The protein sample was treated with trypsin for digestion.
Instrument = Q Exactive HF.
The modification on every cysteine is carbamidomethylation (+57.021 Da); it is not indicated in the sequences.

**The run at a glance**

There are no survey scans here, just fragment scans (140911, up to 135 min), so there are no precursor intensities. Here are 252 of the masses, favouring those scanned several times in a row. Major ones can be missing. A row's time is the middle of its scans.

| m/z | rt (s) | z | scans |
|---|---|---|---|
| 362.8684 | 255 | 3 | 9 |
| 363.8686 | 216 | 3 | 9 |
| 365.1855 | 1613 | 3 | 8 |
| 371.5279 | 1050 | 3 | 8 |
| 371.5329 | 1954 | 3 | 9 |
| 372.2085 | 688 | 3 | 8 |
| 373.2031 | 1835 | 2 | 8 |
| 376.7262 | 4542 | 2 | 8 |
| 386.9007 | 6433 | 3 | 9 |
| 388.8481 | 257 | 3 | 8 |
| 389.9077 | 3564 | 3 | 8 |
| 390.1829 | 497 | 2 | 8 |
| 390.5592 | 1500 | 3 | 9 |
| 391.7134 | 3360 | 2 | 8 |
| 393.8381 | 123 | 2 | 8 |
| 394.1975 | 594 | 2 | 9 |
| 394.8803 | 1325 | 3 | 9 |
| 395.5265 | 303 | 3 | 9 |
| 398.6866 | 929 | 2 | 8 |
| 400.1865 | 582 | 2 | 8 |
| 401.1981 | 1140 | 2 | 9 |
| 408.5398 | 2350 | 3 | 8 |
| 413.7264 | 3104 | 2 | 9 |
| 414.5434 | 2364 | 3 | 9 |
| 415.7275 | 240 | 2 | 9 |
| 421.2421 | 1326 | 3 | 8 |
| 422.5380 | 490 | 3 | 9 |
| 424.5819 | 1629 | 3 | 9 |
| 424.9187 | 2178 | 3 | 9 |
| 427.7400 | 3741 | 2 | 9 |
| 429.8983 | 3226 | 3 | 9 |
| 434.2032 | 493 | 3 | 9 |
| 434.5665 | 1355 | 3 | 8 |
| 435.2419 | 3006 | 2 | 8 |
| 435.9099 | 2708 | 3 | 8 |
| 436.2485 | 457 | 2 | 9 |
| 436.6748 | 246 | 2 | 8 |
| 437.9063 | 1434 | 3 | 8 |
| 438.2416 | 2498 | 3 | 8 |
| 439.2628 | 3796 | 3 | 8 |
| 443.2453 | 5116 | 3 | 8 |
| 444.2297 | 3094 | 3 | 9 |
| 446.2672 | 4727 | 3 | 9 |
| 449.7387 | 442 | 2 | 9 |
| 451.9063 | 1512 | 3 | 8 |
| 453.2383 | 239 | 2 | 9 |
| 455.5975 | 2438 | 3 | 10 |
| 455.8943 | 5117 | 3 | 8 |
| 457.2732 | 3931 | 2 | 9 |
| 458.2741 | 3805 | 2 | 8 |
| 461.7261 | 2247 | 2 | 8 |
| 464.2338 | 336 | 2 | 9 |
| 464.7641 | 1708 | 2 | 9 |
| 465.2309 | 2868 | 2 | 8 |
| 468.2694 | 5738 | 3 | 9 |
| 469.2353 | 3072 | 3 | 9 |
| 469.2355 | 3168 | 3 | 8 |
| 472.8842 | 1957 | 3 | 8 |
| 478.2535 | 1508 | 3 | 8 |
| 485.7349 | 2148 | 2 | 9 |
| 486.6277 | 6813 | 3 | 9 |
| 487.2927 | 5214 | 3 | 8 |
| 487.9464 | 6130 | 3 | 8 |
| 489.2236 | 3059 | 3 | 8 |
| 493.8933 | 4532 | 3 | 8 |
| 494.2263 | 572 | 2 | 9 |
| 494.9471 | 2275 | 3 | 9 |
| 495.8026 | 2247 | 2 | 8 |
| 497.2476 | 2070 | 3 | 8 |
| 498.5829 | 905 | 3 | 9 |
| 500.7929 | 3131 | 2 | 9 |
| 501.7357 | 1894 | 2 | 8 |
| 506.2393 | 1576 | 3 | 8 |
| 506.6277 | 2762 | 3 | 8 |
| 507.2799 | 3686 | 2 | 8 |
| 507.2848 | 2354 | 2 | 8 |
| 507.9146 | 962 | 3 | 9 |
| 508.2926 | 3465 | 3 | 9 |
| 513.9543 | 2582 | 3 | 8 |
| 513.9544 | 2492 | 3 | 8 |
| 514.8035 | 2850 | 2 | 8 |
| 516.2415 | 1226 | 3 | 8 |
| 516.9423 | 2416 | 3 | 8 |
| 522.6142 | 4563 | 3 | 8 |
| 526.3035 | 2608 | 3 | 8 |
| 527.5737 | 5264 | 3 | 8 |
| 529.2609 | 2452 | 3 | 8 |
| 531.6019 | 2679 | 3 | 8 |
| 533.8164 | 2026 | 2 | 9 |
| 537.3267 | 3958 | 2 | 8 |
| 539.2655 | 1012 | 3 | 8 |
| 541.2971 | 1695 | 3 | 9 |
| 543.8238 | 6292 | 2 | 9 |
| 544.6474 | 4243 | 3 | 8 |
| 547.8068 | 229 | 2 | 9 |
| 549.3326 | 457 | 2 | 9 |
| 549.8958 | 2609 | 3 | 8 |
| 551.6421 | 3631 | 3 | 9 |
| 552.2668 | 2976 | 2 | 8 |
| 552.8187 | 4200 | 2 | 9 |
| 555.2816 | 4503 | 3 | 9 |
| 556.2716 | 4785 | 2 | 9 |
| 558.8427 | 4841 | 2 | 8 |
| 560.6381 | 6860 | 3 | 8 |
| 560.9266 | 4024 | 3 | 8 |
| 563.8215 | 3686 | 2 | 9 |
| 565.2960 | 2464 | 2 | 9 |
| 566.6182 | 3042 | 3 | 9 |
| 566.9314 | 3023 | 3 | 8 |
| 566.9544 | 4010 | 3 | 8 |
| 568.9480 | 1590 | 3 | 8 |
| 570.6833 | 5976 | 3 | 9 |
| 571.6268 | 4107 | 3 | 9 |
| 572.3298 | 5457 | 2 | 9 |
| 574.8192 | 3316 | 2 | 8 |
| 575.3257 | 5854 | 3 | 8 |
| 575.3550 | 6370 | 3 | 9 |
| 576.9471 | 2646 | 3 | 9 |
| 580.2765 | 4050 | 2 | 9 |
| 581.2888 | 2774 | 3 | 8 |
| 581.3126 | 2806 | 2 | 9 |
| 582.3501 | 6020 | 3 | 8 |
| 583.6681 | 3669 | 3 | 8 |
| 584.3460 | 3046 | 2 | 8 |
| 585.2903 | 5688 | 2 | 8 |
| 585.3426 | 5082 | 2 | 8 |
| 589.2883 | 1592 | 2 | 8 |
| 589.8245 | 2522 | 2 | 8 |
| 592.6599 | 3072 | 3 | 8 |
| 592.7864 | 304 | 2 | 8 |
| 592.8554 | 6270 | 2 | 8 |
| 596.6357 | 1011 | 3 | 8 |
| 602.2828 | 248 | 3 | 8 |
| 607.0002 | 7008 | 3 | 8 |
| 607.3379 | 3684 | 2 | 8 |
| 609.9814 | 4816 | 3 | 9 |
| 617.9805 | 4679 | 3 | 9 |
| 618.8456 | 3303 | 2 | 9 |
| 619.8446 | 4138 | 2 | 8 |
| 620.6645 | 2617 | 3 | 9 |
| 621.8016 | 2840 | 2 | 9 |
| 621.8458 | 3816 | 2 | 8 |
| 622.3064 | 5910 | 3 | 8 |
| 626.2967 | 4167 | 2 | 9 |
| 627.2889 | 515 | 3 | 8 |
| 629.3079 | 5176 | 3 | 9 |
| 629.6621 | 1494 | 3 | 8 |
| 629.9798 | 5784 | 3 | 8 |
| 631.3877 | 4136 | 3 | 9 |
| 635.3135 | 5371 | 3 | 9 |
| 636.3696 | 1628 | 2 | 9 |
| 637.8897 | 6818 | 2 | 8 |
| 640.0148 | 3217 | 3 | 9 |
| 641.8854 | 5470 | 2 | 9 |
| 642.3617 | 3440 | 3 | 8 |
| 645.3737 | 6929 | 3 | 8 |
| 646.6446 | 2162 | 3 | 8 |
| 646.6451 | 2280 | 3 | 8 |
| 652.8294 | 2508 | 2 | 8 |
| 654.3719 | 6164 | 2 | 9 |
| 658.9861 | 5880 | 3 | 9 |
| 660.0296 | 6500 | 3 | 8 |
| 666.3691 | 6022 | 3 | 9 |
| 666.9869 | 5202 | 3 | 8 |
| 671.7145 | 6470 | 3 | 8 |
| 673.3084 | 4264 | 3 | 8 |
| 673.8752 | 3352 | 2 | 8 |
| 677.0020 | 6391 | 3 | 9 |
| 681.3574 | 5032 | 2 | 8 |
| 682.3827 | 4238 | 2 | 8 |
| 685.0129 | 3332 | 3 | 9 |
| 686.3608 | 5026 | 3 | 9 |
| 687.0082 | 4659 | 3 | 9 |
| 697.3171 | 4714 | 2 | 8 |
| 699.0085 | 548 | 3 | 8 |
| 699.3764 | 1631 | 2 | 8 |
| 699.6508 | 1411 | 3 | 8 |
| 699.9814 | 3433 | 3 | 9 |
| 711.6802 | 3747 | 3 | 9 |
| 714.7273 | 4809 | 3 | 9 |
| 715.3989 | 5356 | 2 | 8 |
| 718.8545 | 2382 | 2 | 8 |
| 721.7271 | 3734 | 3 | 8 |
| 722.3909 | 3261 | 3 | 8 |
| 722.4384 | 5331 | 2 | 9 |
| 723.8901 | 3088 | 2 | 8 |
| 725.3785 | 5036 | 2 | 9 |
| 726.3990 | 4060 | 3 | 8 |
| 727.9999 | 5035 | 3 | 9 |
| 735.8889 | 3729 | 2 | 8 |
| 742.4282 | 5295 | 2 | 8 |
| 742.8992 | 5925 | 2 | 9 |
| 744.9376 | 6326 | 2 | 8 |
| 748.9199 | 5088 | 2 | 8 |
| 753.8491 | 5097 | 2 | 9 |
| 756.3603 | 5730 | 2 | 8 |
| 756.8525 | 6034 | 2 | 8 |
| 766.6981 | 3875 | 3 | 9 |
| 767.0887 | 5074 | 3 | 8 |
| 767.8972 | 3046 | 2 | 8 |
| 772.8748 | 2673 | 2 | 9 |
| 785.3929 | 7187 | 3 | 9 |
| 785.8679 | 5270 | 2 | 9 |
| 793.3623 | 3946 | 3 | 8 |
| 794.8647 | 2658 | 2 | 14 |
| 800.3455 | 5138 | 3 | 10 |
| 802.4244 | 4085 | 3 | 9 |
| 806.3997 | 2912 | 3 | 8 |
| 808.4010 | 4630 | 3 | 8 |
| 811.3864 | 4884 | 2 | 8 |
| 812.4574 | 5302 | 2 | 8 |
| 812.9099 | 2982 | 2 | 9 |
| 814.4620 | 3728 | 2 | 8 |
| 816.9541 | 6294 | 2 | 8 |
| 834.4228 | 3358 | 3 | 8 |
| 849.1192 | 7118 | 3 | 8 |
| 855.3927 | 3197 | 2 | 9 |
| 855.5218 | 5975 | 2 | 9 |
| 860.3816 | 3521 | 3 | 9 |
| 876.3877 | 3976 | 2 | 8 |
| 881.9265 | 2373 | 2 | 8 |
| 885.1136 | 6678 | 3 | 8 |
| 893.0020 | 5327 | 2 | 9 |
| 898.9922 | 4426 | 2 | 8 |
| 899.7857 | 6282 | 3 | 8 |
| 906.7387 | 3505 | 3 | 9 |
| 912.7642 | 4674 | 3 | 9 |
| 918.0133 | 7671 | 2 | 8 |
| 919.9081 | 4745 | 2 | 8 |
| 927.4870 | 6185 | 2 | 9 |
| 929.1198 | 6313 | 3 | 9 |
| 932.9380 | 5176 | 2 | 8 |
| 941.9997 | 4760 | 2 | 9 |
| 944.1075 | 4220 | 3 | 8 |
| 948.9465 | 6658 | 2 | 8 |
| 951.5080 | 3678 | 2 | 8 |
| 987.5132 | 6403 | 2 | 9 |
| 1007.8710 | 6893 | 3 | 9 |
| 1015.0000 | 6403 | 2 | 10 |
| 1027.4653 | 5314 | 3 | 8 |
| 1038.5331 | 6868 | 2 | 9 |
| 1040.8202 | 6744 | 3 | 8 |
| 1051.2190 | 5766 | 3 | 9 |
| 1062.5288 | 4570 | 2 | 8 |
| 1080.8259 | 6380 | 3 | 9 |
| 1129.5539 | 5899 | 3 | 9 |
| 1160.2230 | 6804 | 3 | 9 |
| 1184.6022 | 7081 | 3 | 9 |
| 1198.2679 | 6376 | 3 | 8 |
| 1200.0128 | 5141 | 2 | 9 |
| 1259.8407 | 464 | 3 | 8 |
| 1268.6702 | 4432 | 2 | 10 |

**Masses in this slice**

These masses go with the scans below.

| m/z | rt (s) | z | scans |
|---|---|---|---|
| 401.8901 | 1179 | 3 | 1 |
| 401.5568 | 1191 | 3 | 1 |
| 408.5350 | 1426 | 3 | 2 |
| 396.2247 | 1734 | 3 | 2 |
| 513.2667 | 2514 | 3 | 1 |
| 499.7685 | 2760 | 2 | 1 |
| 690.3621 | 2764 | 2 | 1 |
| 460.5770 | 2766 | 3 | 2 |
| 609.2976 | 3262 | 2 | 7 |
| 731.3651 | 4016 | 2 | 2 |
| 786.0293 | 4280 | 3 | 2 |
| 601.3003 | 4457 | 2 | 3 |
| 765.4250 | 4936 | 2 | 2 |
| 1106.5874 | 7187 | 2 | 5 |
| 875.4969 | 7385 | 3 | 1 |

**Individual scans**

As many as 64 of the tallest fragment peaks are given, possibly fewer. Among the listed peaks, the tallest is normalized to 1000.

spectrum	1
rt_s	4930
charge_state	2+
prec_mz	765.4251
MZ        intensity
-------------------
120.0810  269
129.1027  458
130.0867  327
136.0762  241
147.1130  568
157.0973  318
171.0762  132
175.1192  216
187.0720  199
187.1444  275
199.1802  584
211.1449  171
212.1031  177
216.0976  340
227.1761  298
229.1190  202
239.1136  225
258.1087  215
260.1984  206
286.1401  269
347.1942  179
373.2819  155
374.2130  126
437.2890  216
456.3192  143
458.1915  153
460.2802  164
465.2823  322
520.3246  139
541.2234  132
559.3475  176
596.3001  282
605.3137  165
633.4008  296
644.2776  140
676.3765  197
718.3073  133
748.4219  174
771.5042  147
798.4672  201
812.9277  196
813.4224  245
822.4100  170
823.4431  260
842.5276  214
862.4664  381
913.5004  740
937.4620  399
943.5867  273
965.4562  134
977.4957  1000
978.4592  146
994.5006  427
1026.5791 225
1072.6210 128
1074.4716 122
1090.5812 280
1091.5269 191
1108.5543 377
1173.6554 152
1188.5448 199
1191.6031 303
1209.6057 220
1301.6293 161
Putative peptide: VGEATETALVVLAEK (confidence 99%)
Peak assignments:
147.1130	y1
347.1942	y3
460.2802	y4
559.3475	y5
771.5042	y7
842.5276	y8
943.5867	y9
1072.6210	y10
1173.6554	y11
157.0973	b2
286.1401	b3
130.0867	y1-17
129.1027	a2
258.1087	internal GEA

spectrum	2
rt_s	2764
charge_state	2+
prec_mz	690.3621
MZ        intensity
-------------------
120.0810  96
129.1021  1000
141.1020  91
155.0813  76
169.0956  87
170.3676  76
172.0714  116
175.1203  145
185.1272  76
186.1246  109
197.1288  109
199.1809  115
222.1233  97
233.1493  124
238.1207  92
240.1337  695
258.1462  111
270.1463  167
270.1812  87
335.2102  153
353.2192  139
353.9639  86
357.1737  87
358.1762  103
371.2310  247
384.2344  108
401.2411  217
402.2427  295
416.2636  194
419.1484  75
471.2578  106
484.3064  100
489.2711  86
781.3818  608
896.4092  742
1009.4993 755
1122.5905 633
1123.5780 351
Putative peptide: EKLLDSYDLQR (confidence 99%)
Peak assignments:
175.1203	y1
416.2636	y3
781.3818	y6
896.4092	y7
1009.4993	y8
1122.5905	y9
258.1462	b2
371.2310	b3
484.3064	b4
240.1337	b2-18
353.2192	b3-18

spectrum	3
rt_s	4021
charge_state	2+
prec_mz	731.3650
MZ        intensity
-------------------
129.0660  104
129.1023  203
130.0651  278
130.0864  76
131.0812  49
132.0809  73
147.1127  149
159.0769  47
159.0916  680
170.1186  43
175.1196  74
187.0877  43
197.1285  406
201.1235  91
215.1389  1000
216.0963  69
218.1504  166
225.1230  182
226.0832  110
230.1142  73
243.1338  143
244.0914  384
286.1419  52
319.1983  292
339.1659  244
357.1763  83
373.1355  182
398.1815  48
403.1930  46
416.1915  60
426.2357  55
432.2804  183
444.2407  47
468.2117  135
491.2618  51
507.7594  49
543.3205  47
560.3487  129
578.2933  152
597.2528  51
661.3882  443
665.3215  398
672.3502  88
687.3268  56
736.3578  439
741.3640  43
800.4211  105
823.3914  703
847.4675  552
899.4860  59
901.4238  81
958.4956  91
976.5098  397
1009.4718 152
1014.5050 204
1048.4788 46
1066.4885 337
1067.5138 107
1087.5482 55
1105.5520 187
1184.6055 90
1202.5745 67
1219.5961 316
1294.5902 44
Putative peptide: EINEEWTQITAK (confidence 99%)
Peak assignments:
147.1127	y1
218.1504	y2
319.1983	y3
432.2804	y4
661.3882	y6
847.4675	y7
976.5098	y8
1105.5520	y9
1219.5961	y10
243.1338	b2
357.1763	b3
129.1023	y1-18
130.0864	y1-17
201.1235	y2-17
958.4956	y8-18
1087.5482	y9-18
1202.5745	y10-17
225.1230	b2-18
339.1659	b3-18
468.2117	b4-18
597.2528	b5-18
215.1389	a2
216.0963	internal NE-28
226.0832	internal NE-18
230.1142	internal TQ
244.0914	internal NE
373.1355	internal NEE
398.1815	internal WTQ-18
416.1915	internal WTQ
159.0916	immonium W

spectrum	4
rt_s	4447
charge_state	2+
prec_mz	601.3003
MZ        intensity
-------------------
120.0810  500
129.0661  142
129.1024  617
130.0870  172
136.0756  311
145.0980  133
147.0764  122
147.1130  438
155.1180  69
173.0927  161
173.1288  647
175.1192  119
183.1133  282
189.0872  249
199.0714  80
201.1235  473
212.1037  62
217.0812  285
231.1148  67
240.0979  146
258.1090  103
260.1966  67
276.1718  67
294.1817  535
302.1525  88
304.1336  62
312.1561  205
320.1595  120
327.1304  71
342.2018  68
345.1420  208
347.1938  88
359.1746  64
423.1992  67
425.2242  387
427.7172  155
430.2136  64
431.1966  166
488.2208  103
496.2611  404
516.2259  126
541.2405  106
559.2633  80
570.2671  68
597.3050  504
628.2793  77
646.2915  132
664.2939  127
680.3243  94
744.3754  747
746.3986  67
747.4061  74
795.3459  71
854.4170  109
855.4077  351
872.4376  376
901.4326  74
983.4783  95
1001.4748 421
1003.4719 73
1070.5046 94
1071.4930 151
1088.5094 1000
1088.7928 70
Putative peptide: ISEQFTAMFK (confidence 99%)
Peak assignments:
147.1130	y1
294.1817	y2
425.2242	y3
496.2611	y4
597.3050	y5
744.3754	y6
872.4376	y7
1001.4748	y8
1088.5094	y9
201.1235	b2
129.1024	y1-18
130.0870	y1-17
276.1718	y2-18
854.4170	y7-18
855.4077	y7-17
427.7172	y7-18^2+
983.4783	y8-18
1070.5046	y9-18
1071.4930	y9-17
183.1133	b2-18
312.1561	b3-18
173.1288	a2
145.0980	internal TA-28
173.0927	internal TA
189.0872	internal SE-28
199.0714	internal SE-18
217.0812	internal SE
240.0979	internal EQ-18
258.1090	internal EQ
302.1525	internal FTA-18
304.1336	internal TAM
320.1595	internal FTA
327.1304	internal SEQ-18
345.1420	internal SEQ
120.0810	immonium F

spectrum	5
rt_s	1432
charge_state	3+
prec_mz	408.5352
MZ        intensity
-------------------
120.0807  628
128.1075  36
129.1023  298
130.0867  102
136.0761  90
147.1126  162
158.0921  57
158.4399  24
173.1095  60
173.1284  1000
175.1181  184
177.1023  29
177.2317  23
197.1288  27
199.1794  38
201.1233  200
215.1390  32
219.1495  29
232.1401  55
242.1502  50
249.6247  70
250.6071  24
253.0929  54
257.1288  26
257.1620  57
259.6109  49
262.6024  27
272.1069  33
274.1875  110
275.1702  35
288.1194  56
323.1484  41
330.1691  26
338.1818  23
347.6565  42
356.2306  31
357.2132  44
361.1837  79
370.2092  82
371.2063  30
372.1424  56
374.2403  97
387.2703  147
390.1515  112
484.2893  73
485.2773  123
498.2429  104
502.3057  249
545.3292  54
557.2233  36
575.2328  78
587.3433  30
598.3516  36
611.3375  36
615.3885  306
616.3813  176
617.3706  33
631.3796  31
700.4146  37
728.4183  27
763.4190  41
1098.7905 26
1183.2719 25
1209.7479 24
Putative peptide: DHHAGGFDIVR (confidence 99%)
Peak assignments:
175.1181	y1
274.1875	y2
387.2703	y3
502.3057	y4
763.4190	y7
253.0929	b2
390.1515	b3
259.6109	b5^2+
575.2328	b6
288.1194	b6^2+
158.0921	y1-17
257.1620	y2-17
484.2893	y4-18
485.2773	y4-17
372.1424	b3-18
250.6071	b5-18^2+
557.2233	b6-18
323.1484	internal HAGG
120.0807	immonium F

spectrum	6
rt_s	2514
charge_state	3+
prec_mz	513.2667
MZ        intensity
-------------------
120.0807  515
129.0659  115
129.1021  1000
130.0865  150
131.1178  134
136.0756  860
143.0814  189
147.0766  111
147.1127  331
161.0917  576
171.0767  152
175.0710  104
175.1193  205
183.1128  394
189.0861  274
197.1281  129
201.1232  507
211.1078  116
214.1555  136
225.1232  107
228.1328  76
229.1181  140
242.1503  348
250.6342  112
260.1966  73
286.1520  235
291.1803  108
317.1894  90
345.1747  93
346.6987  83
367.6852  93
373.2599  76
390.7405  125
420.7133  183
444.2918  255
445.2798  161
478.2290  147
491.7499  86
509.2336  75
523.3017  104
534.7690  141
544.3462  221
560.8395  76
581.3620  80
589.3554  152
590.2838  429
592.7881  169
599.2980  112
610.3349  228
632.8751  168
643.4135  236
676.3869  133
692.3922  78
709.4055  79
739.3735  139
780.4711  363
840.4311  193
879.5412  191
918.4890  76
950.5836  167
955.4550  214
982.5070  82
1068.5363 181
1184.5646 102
Putative peptide: EVLQLDTESYGRK (confidence 99%)
Peak assignments:
147.1127	y1
523.3017	y4
610.3349	y5
739.3735	y6
840.4311	y7
420.7133	y7^2+
955.4550	y8
478.2290	y8^2+
1068.5363	y9
534.7690	y9^2+
229.1181	b2
129.1021	y1-18
130.0865	y1-17
590.2838	y10-17^2+
211.1078	b2-18
201.1232	a2
136.0756	immonium Y

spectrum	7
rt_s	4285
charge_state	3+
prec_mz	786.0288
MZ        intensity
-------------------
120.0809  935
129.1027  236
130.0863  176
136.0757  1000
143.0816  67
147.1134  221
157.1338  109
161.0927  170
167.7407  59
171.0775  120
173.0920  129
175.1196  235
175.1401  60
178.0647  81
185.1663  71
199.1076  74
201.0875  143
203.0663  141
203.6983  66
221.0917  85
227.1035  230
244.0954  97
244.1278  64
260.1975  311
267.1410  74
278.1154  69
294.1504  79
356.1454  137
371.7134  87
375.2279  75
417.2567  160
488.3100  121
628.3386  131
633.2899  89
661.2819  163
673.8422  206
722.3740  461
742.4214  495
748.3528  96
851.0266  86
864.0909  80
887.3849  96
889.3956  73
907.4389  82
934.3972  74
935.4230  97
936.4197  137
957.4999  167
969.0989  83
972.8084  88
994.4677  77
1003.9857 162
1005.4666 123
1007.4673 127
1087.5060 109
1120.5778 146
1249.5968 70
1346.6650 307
Putative peptide: SDFPEETGFPEYSQPLDGGKR (confidence 90%)
Peak assignments:
175.1196	y1
417.2567	y4
742.4214	y7
371.7134	y7^2+
957.4999	y9
1120.5778	y10
1249.5968	y11
1346.6650	y12
673.8422	y12^2+
1003.9857	y18^2+
203.0663	b2
628.3386	y6-17
199.1076	internal PE-28
227.1035	internal PE
356.1454	internal PEE
661.2819	internal PEETGF
120.0809	immonium F
136.0757	immonium Y

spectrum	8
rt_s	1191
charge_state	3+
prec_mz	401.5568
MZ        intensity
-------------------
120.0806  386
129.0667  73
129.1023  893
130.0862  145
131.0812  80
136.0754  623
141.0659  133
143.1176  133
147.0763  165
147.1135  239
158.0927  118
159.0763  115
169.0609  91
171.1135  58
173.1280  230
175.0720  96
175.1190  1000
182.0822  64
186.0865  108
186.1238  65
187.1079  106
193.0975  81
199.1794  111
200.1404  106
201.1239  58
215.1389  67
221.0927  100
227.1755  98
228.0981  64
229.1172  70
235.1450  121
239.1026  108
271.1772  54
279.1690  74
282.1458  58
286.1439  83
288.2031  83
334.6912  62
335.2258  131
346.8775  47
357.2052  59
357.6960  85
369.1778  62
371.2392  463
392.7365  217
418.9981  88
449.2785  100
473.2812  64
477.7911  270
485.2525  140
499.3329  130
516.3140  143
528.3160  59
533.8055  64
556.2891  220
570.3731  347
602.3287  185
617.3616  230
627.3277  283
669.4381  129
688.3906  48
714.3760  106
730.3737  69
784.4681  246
Putative peptide: M[+15.9949]TGIDVAKPVR (confidence 99%)
Peak assignments:
175.1190	y1
371.2392	y3
186.1238	y3^2+
499.3329	y4
570.3731	y5
669.4381	y6
335.2258	y6^2+
784.4681	y7
392.7365	y7^2+
449.2785	y8^2+
477.7911	y9^2+
528.3160	y10^2+
158.0927	y1-17
221.0927	a2

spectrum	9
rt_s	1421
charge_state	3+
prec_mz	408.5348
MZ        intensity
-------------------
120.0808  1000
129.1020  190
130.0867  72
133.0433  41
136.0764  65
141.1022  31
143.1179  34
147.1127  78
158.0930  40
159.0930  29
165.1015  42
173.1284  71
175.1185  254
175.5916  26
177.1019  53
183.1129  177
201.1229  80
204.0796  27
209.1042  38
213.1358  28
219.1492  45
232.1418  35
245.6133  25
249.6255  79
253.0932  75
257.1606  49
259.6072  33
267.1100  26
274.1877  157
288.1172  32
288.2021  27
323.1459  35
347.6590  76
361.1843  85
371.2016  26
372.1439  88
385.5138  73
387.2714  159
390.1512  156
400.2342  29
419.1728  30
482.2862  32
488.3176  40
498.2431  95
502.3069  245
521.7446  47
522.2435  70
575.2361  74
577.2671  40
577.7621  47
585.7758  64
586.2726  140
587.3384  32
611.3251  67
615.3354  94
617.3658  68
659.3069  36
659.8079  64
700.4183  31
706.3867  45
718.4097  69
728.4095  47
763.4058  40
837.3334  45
Same precursor as scan 5 and at about the same time. Shared peaks include that scan's b5^2+, b6, b6^2+, y1, y2, y3, y4 and y7.
Putative peptide: DHHAGGFDIVR (confidence 99%)
Peak assignments:
175.1185	y1
274.1877	y2
387.2714	y3
502.3069	y4
706.3867	y6
763.4058	y7
253.0932	b2
390.1512	b3
259.6072	b5^2+
575.2361	b6
288.1172	b6^2+
837.3334	b8
419.1728	b8^2+
158.0930	y1-17
257.1606	y2-17
372.1439	b3-18
209.1042	internal HA
323.1459	internal HAGG
120.0808	immonium F

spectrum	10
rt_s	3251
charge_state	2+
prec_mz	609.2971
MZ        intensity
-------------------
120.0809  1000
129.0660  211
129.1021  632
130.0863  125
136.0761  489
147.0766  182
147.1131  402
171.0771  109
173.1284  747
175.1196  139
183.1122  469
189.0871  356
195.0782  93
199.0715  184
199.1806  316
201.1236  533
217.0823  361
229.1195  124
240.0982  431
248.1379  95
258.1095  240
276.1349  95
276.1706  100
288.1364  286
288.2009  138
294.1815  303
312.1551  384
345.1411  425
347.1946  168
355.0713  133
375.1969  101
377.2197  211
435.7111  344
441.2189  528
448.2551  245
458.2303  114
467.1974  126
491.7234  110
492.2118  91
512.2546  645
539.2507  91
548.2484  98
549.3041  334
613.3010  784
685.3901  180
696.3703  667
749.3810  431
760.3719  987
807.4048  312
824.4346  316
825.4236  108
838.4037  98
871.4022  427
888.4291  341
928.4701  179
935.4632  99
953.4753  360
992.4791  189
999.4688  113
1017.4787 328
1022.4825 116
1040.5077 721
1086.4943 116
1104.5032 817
Compared with scan 4, this peptide measures about 15.99 Da heavier. Shared peaks include that scan's b2, y1 and y2. Moved by the same mass: that scan's y3 to 441.2189, y4 to 512.2546, y5 to 613.3010, y6 to 760.3719, y7 to 888.4291.
Putative peptide: ISEQFTAM[+15.9949]FK (confidence 99%)
Peak assignments:
147.1131	y1
294.1815	y2
441.2189	y3
512.2546	y4
613.3010	y5
760.3719	y6
888.4291	y7
1017.4787	y8
1104.5032	y9
201.1236	b2
458.2303	b4
129.1021	y1-18
130.0863	y1-17
276.1706	y2-18
377.2197	y3-64
448.2551	y4-64
549.3041	y5-64
696.3703	y6-64
824.4346	y7-64
871.4022	y7-17
435.7111	y7-18^2+
953.4753	y8-64
999.4688	y8-18
1040.5077	y9-64
1086.4943	y9-18
183.1122	b2-18
312.1551	b3-18
173.1284	a2
189.0871	internal SE-28
199.0715	internal SE-18
217.0823	internal SE
240.0982	internal EQ-18
248.1379	internal QF-28
258.1095	internal EQ
276.1349	internal QF
345.1411	internal SEQ
467.1974	internal FTAM[+15.9949]
492.2118	internal SEQF
120.0809	immonium F

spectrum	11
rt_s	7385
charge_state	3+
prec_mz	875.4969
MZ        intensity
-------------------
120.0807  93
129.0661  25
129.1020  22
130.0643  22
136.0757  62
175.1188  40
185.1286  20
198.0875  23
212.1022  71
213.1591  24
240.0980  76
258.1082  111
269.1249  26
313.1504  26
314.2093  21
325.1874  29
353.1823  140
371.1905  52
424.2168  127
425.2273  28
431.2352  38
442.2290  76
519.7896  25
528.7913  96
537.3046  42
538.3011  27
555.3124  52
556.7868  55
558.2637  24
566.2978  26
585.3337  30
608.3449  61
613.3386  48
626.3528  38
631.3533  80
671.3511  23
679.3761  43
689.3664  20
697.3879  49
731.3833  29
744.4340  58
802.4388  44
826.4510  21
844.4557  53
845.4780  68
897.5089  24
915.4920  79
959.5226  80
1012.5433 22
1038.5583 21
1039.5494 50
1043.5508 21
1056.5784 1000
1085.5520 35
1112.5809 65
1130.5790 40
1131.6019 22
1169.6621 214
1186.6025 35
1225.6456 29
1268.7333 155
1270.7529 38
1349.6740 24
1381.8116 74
Putative peptide: EQLAIAAFAQSLLVIPNTLTVNAAR (confidence 99%)
Peak assignments:
175.1188	y1
431.2352	y4
631.3533	y6
744.4340	y7
845.4780	y8
959.5226	y9
1056.5784	y10
528.7913	y10^2+
1169.6621	y11
585.3337	y11^2+
1268.7333	y12
1381.8116	y13
258.1082	b2
371.1905	b3
442.2290	b4
555.3124	b5
626.3528	b6
697.3879	b7
844.4557	b8
915.4920	b9
1043.5508	b10
1130.5790	b11
613.3386	y6-18
1038.5583	y10-18
1039.5494	y10-17
519.7896	y10-18^2+
240.0980	b2-18
353.1823	b3-18
424.2168	b4-18
537.3046	b5-18
608.3449	b6-18
679.3761	b7-18
826.4510	b8-18
1112.5809	b11-18
1225.6456	b12-18
185.1286	internal LA
212.1022	internal PN
213.1591	internal LV
313.1504	internal PNT
314.2093	internal SLL
325.1874	internal IPN
120.0807	immonium F

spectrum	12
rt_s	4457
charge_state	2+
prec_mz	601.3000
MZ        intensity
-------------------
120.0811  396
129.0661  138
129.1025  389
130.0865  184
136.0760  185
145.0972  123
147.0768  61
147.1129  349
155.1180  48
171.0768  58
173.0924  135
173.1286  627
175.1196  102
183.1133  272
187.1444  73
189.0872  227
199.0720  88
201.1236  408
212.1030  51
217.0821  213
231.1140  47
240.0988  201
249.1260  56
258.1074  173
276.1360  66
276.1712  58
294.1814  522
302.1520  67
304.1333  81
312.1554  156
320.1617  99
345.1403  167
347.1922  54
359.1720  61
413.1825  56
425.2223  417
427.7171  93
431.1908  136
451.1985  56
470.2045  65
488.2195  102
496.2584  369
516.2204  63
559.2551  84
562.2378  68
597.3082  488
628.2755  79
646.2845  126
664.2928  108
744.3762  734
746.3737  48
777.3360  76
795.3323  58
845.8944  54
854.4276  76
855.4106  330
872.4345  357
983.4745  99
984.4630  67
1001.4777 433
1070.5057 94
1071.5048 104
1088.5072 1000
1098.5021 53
The same precursor as scan 4 and at about the same time. Recurring here: scan 4's y2, y3, y4, y5, y6, y7, y8 and y9.
Putative peptide: ISEQFTAMFK (confidence 99%)
Peak assignments:
147.1129	y1
294.1814	y2
425.2223	y3
496.2584	y4
597.3082	y5
744.3762	y6
872.4345	y7
1001.4777	y8
1088.5072	y9
201.1236	b2
129.1025	y1-18
130.0865	y1-17
276.1712	y2-18
854.4276	y7-18
855.4106	y7-17
427.7171	y7-18^2+
983.4745	y8-18
1070.5057	y9-18
183.1133	b2-18
312.1554	b3-18
173.1286	a2
145.0972	internal TA-28
173.0924	internal TA
189.0872	internal SE-28
199.0720	internal SE-18
217.0821	internal SE
231.1140	internal FT-18
240.0988	internal EQ-18
249.1260	internal FT
258.1074	internal EQ
276.1360	internal QF
302.1520	internal FTA-18
304.1333	internal TAM
320.1617	internal FTA
345.1403	internal SEQ
451.1985	internal FTAM
120.0811	immonium F
1071.5048	y9-18 isotope

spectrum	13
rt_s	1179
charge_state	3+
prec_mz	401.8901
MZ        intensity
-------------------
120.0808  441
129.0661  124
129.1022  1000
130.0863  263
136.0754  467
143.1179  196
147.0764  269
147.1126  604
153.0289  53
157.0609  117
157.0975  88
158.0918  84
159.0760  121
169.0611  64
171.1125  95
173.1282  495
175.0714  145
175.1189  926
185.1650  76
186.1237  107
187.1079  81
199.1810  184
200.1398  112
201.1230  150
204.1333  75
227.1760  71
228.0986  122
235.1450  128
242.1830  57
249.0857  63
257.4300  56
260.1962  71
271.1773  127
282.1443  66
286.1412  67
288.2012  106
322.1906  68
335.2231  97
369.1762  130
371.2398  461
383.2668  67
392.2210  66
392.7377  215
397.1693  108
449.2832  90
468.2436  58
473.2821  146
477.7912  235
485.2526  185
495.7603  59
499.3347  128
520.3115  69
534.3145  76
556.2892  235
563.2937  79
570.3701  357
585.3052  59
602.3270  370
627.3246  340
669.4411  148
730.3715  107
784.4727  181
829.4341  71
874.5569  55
Putative peptide: M[+15.9949]TGIDVAKPVR via the M+1 peak (confidence 99%)
Peak assignments:
175.1189	y1
371.2398	y3
186.1237	y3^2+
499.3347	y4
570.3701	y5
669.4411	y6
335.2231	y6^2+
784.4727	y7
392.7377	y7^2+
449.2832	y8^2+
477.7912	y9^2+
158.0918	y1-17
286.1412	internal GID

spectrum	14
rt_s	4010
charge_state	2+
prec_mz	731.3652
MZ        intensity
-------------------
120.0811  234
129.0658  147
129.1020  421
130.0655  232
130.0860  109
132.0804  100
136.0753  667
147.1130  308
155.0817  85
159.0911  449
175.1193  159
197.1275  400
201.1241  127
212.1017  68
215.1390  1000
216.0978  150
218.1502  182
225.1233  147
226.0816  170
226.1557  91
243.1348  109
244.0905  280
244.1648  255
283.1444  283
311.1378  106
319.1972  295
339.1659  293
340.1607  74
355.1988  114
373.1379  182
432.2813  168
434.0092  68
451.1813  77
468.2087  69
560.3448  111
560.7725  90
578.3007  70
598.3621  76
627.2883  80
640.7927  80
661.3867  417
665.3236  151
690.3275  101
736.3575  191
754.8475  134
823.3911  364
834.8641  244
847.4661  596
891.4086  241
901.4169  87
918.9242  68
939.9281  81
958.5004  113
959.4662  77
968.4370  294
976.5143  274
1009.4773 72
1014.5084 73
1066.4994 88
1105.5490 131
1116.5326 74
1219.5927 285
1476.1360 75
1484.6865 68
Same precursor as scan 3 and at about the same time. Recurring here: scan 3's y2, y3, y4, y6, y7, y8, y9 and y10.
Putative peptide: EINEEWTQITAK (confidence 99%)
Peak assignments:
147.1130	y1
218.1502	y2
319.1972	y3
432.2813	y4
560.3448	y5
661.3867	y6
847.4661	y7
976.5143	y8
1105.5490	y9
1219.5927	y10
243.1348	b2
129.1020	y1-18
130.0860	y1-17
201.1241	y2-17
958.5004	y8-18
225.1233	b2-18
339.1659	b3-18
468.2087	b4-18
215.1390	a2
216.0978	internal NE-28
226.0816	internal NE-18
244.0905	internal NE
373.1379	internal NEE
159.0911	immonium W

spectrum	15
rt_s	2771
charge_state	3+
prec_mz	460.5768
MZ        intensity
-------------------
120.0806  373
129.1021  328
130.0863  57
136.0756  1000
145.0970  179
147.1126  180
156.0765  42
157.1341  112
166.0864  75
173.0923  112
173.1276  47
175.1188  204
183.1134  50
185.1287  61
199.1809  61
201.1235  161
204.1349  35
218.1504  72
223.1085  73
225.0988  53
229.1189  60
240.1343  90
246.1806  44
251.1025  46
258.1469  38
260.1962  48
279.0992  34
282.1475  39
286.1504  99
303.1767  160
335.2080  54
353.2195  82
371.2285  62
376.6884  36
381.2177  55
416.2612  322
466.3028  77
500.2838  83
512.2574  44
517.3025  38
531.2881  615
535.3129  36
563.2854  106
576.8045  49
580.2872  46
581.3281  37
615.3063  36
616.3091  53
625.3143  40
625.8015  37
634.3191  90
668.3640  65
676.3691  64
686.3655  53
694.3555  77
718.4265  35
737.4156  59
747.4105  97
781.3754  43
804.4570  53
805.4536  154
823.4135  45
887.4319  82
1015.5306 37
Same neutral mass as scan 2, at another charge and at about the same time. Shared peaks include scan 2's b2, b3, y1, y3 and y6.
Putative peptide: EKLLDSYDLQR (confidence 99%)
Peak assignments:
175.1188	y1
303.1767	y2
416.2612	y3
531.2881	y4
694.3555	y5
781.3754	y6
258.1469	b2
371.2285	b3
686.3655	b6
286.1504	y2-17
240.1343	b2-18
353.2195	b3-18
466.3028	b4-18
581.3281	b5-18
668.3640	b6-18
201.1235	internal LD-28
223.1085	internal SY-28
229.1189	internal LD
251.1025	internal SY
279.0992	internal YD
136.0756	immonium Y

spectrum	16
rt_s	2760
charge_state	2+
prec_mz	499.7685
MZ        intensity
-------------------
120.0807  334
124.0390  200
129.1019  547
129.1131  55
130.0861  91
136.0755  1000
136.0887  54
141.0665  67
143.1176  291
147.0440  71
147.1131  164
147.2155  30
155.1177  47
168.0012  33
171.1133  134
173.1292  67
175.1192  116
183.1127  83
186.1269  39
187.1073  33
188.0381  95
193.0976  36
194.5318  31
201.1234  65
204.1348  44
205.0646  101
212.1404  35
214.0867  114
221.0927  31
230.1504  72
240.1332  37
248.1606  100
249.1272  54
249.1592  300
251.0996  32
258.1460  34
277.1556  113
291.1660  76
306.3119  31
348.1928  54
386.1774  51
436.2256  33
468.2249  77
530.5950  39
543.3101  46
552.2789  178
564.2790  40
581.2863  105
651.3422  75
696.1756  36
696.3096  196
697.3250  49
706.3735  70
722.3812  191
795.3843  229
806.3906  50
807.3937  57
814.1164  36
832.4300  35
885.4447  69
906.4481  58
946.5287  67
Putative peptide: LYAVGGFSGK (confidence 99%)
Peak assignments:
147.1131	y1
204.1348	y2
291.1660	y3
552.2789	y6
651.3422	y7
722.3812	y8
885.4447	y9
277.1556	b2
348.1928	b3
129.1019	y1-18
130.0861	y1-17
187.1073	y2-17
249.1592	a2
143.1176	internal AV-28
171.1133	internal AV
120.0807	immonium F
136.0755	immonium Y

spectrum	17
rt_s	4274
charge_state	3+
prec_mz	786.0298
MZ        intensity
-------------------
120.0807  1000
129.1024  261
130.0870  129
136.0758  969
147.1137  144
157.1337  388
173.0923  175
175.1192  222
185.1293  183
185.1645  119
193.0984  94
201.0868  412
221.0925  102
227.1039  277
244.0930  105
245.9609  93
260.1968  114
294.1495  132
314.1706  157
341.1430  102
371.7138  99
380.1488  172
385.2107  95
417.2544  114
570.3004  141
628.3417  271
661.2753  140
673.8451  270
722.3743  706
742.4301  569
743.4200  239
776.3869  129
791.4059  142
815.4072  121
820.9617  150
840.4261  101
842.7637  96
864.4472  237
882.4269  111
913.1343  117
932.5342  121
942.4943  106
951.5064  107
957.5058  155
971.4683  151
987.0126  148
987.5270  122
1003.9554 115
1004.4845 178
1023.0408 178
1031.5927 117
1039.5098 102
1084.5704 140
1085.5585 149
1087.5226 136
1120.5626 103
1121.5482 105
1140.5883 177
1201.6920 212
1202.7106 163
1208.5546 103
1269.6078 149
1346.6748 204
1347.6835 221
Same precursor as scan 7 and at about the same time. Recurring here: scan 7's y1, y4, y7, y7^2+, y9, y10, y12 and y12^2+.
Putative peptide: SDFPEETGFPEYSQPLDGGKR (confidence 90%)
Peak assignments:
175.1192	y1
417.2544	y4
742.4301	y7
371.7138	y7^2+
957.5058	y9
1120.5626	y10
1346.6748	y12
673.8451	y12^2+
628.3417	y6-17
882.4269	y16-17^2+
120.0807	immonium F
136.0758	immonium Y
1347.6835	y12 isotope

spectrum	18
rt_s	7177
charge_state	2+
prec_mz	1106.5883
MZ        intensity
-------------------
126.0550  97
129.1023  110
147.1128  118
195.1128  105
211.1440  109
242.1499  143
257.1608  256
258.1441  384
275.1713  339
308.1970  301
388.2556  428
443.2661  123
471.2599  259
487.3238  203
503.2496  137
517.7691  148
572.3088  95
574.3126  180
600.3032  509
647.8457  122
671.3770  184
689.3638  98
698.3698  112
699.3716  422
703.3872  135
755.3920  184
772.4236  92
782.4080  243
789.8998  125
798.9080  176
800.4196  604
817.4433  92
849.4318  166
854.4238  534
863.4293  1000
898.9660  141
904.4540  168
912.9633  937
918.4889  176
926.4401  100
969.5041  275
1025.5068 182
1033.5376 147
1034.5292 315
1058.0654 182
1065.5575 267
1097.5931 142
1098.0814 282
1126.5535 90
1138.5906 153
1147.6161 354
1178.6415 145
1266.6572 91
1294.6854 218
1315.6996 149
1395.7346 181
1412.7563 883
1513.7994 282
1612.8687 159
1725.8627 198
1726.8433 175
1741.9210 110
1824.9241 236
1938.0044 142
Putative peptide: PPLYEVTPHLFTNSEVIQK (confidence 99%)
Peak assignments:
147.1128	y1
275.1713	y2
388.2556	y3
487.3238	y4
817.4433	y7
918.4889	y8
1065.5575	y9
1178.6415	y10
1315.6996	y11
1412.7563	y12
1513.7994	y13
1612.8687	y14
1741.9210	y15
1058.0654	y18^2+
195.1128	b2
308.1970	b3
471.2599	b4
600.3032	b5
699.3716	b6
800.4196	b7
1034.5292	b9
517.7691	b9^2+
1147.6161	b10
574.3126	b10^2+
1294.6854	b11
647.8457	b11^2+
1395.7346	b12
698.3698	b12^2+
755.3920	b13^2+
798.9080	b14^2+
1725.8627	b15
863.4293	b15^2+
1824.9241	b16
912.9633	b16^2+
1938.0044	b17
969.5041	b17^2+
1033.5376	b18^2+
129.1023	y1-18
257.1608	y2-18
258.1441	y2-17
782.4080	b7-18
689.3638	b12-18^2+
789.8998	b14-18^2+
854.4238	b15-18^2+
904.4540	b16-17^2+
443.2661	a4
572.3088	a5
671.3770	a6
772.4236	a7
1098.0814	prec-17^2+
211.1440	internal PL
242.1499	internal IQ
503.2496	internal PLYE

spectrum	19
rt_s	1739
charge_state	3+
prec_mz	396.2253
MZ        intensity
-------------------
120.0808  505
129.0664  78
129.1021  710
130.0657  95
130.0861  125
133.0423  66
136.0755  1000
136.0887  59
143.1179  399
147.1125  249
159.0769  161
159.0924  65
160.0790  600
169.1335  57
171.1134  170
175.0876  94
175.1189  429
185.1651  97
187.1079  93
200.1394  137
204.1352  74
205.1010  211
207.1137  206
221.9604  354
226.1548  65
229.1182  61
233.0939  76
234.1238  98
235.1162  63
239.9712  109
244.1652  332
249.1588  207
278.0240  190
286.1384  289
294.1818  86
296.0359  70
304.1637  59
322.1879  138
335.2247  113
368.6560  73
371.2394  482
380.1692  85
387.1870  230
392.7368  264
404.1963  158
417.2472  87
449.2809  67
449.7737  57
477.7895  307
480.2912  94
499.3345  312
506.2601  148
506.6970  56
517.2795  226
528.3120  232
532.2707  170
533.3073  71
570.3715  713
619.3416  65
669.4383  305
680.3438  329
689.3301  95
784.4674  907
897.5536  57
Against scan 8, the neutral mass is about 15.99 Da lighter. The peaks in common include scan 8's y5, y6, y6^2+, y7, y7^2+, y8^2+, y9^2+ and y10^2+.
Putative peptide: MTGIDVAKPVR (confidence 99%)
Peak assignments:
175.1189	y1
371.2394	y3
499.3345	y4
570.3715	y5
669.4383	y6
335.2247	y6^2+
784.4674	y7
392.7368	y7^2+
897.5536	y8
449.2809	y8^2+
477.7895	y9^2+
528.3120	y10^2+
233.0939	b2
205.1010	a2
286.1384	internal GID
387.1870	internal TGID

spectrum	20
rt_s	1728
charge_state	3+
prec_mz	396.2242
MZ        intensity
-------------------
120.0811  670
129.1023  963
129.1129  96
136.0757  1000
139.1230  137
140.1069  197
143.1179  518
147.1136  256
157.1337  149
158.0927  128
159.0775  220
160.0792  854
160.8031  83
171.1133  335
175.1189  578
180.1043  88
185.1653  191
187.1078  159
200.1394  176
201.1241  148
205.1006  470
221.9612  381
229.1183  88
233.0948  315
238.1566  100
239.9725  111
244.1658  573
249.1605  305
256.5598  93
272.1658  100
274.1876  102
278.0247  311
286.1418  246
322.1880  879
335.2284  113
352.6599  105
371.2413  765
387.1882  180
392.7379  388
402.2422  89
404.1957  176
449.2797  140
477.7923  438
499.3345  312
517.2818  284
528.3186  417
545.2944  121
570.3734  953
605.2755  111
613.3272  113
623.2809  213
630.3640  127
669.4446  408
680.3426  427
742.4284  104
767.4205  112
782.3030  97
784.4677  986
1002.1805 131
The same precursor as scan 19 and at about the same time. Shared peaks include that scan's y5, y6, y6^2+, y7, y7^2+, y8^2+, y9^2+ and y10^2+.
Putative peptide: MTGIDVAKPVR (confidence 99%)
Peak assignments:
175.1189	y1
274.1876	y2
371.2413	y3
499.3345	y4
570.3734	y5
669.4446	y6
335.2284	y6^2+
784.4677	y7
392.7379	y7^2+
449.2797	y8^2+
477.7923	y9^2+
528.3186	y10^2+
233.0948	b2
158.0927	y1-17
205.1006	a2
286.1418	internal GID
387.1882	internal TGID
129.1129	immonium R

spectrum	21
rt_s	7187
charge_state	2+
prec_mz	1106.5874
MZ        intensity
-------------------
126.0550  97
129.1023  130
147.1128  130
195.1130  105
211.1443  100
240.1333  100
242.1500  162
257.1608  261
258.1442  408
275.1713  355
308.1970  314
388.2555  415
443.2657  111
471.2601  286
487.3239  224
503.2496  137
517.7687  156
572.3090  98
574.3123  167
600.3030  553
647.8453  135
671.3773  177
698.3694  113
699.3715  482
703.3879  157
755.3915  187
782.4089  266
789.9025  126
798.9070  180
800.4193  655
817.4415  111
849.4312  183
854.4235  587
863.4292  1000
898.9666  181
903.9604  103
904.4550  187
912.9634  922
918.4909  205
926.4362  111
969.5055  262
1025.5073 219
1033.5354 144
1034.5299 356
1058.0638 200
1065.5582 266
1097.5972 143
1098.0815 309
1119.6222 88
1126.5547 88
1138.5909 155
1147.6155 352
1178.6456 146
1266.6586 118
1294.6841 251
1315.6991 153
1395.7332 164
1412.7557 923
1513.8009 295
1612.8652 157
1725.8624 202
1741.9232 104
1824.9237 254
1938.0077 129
The same precursor as scan 18 and at about the same time. The peaks in common include that scan's y9, y10, y11, y12, y13, y14, y15 and y18^2+.
Putative peptide: PPLYEVTPHLFTNSEVIQK (confidence 99%)
Peak assignments:
147.1128	y1
275.1713	y2
388.2555	y3
487.3239	y4
817.4415	y7
918.4909	y8
1065.5582	y9
1178.6456	y10
1315.6991	y11
1412.7557	y12
1513.8009	y13
1612.8652	y14
1741.9232	y15
1058.0638	y18^2+
195.1130	b2
308.1970	b3
471.2601	b4
600.3030	b5
699.3715	b6
800.4193	b7
1034.5299	b9
517.7687	b9^2+
1147.6155	b10
574.3123	b10^2+
1294.6841	b11
647.8453	b11^2+
1395.7332	b12
698.3694	b12^2+
755.3915	b13^2+
798.9070	b14^2+
1725.8624	b15
863.4292	b15^2+
1824.9237	b16
912.9634	b16^2+
1938.0077	b17
969.5055	b17^2+
1033.5354	b18^2+
129.1023	y1-18
257.1608	y2-18
258.1442	y2-17
782.4089	b7-18
789.9025	b14-18^2+
854.4235	b15-18^2+
903.9604	b16-18^2+
904.4550	b16-17^2+
443.2657	a4
572.3090	a5
671.3773	a6
1119.6222	a10
1098.0815	prec-17^2+
211.1443	internal PL
242.1500	internal IQ
503.2496	internal PLYE

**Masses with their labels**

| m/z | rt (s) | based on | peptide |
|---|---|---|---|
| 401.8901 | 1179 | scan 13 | M[+15.9949]TGIDVAKPVR via the M+1 peak |
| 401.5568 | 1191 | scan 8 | M[+15.9949]TGIDVAKPVR |
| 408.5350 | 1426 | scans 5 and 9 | DHHAGGFDIVR |
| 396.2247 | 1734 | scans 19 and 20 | MTGIDVAKPVR |
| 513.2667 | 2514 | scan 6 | EVLQLDTESYGRK |
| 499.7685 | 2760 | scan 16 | LYAVGGFSGK |
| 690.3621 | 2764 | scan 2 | EKLLDSYDLQR |
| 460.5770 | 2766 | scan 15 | EKLLDSYDLQR |
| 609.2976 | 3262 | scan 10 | ISEQFTAM[+15.9949]FK |
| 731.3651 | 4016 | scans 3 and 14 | EINEEWTQITAK |
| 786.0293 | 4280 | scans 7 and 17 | SDFPEETGFPEYSQPLDGGKR |
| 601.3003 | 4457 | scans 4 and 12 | ISEQFTAMFK |
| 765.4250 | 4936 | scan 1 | VGEATETALVVLAEK |
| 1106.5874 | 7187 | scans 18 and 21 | PPLYEVTPHLFTNSEVIQK |
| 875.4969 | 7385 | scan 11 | EQLAIAAFAQSLLVIPNTLTVNAAR |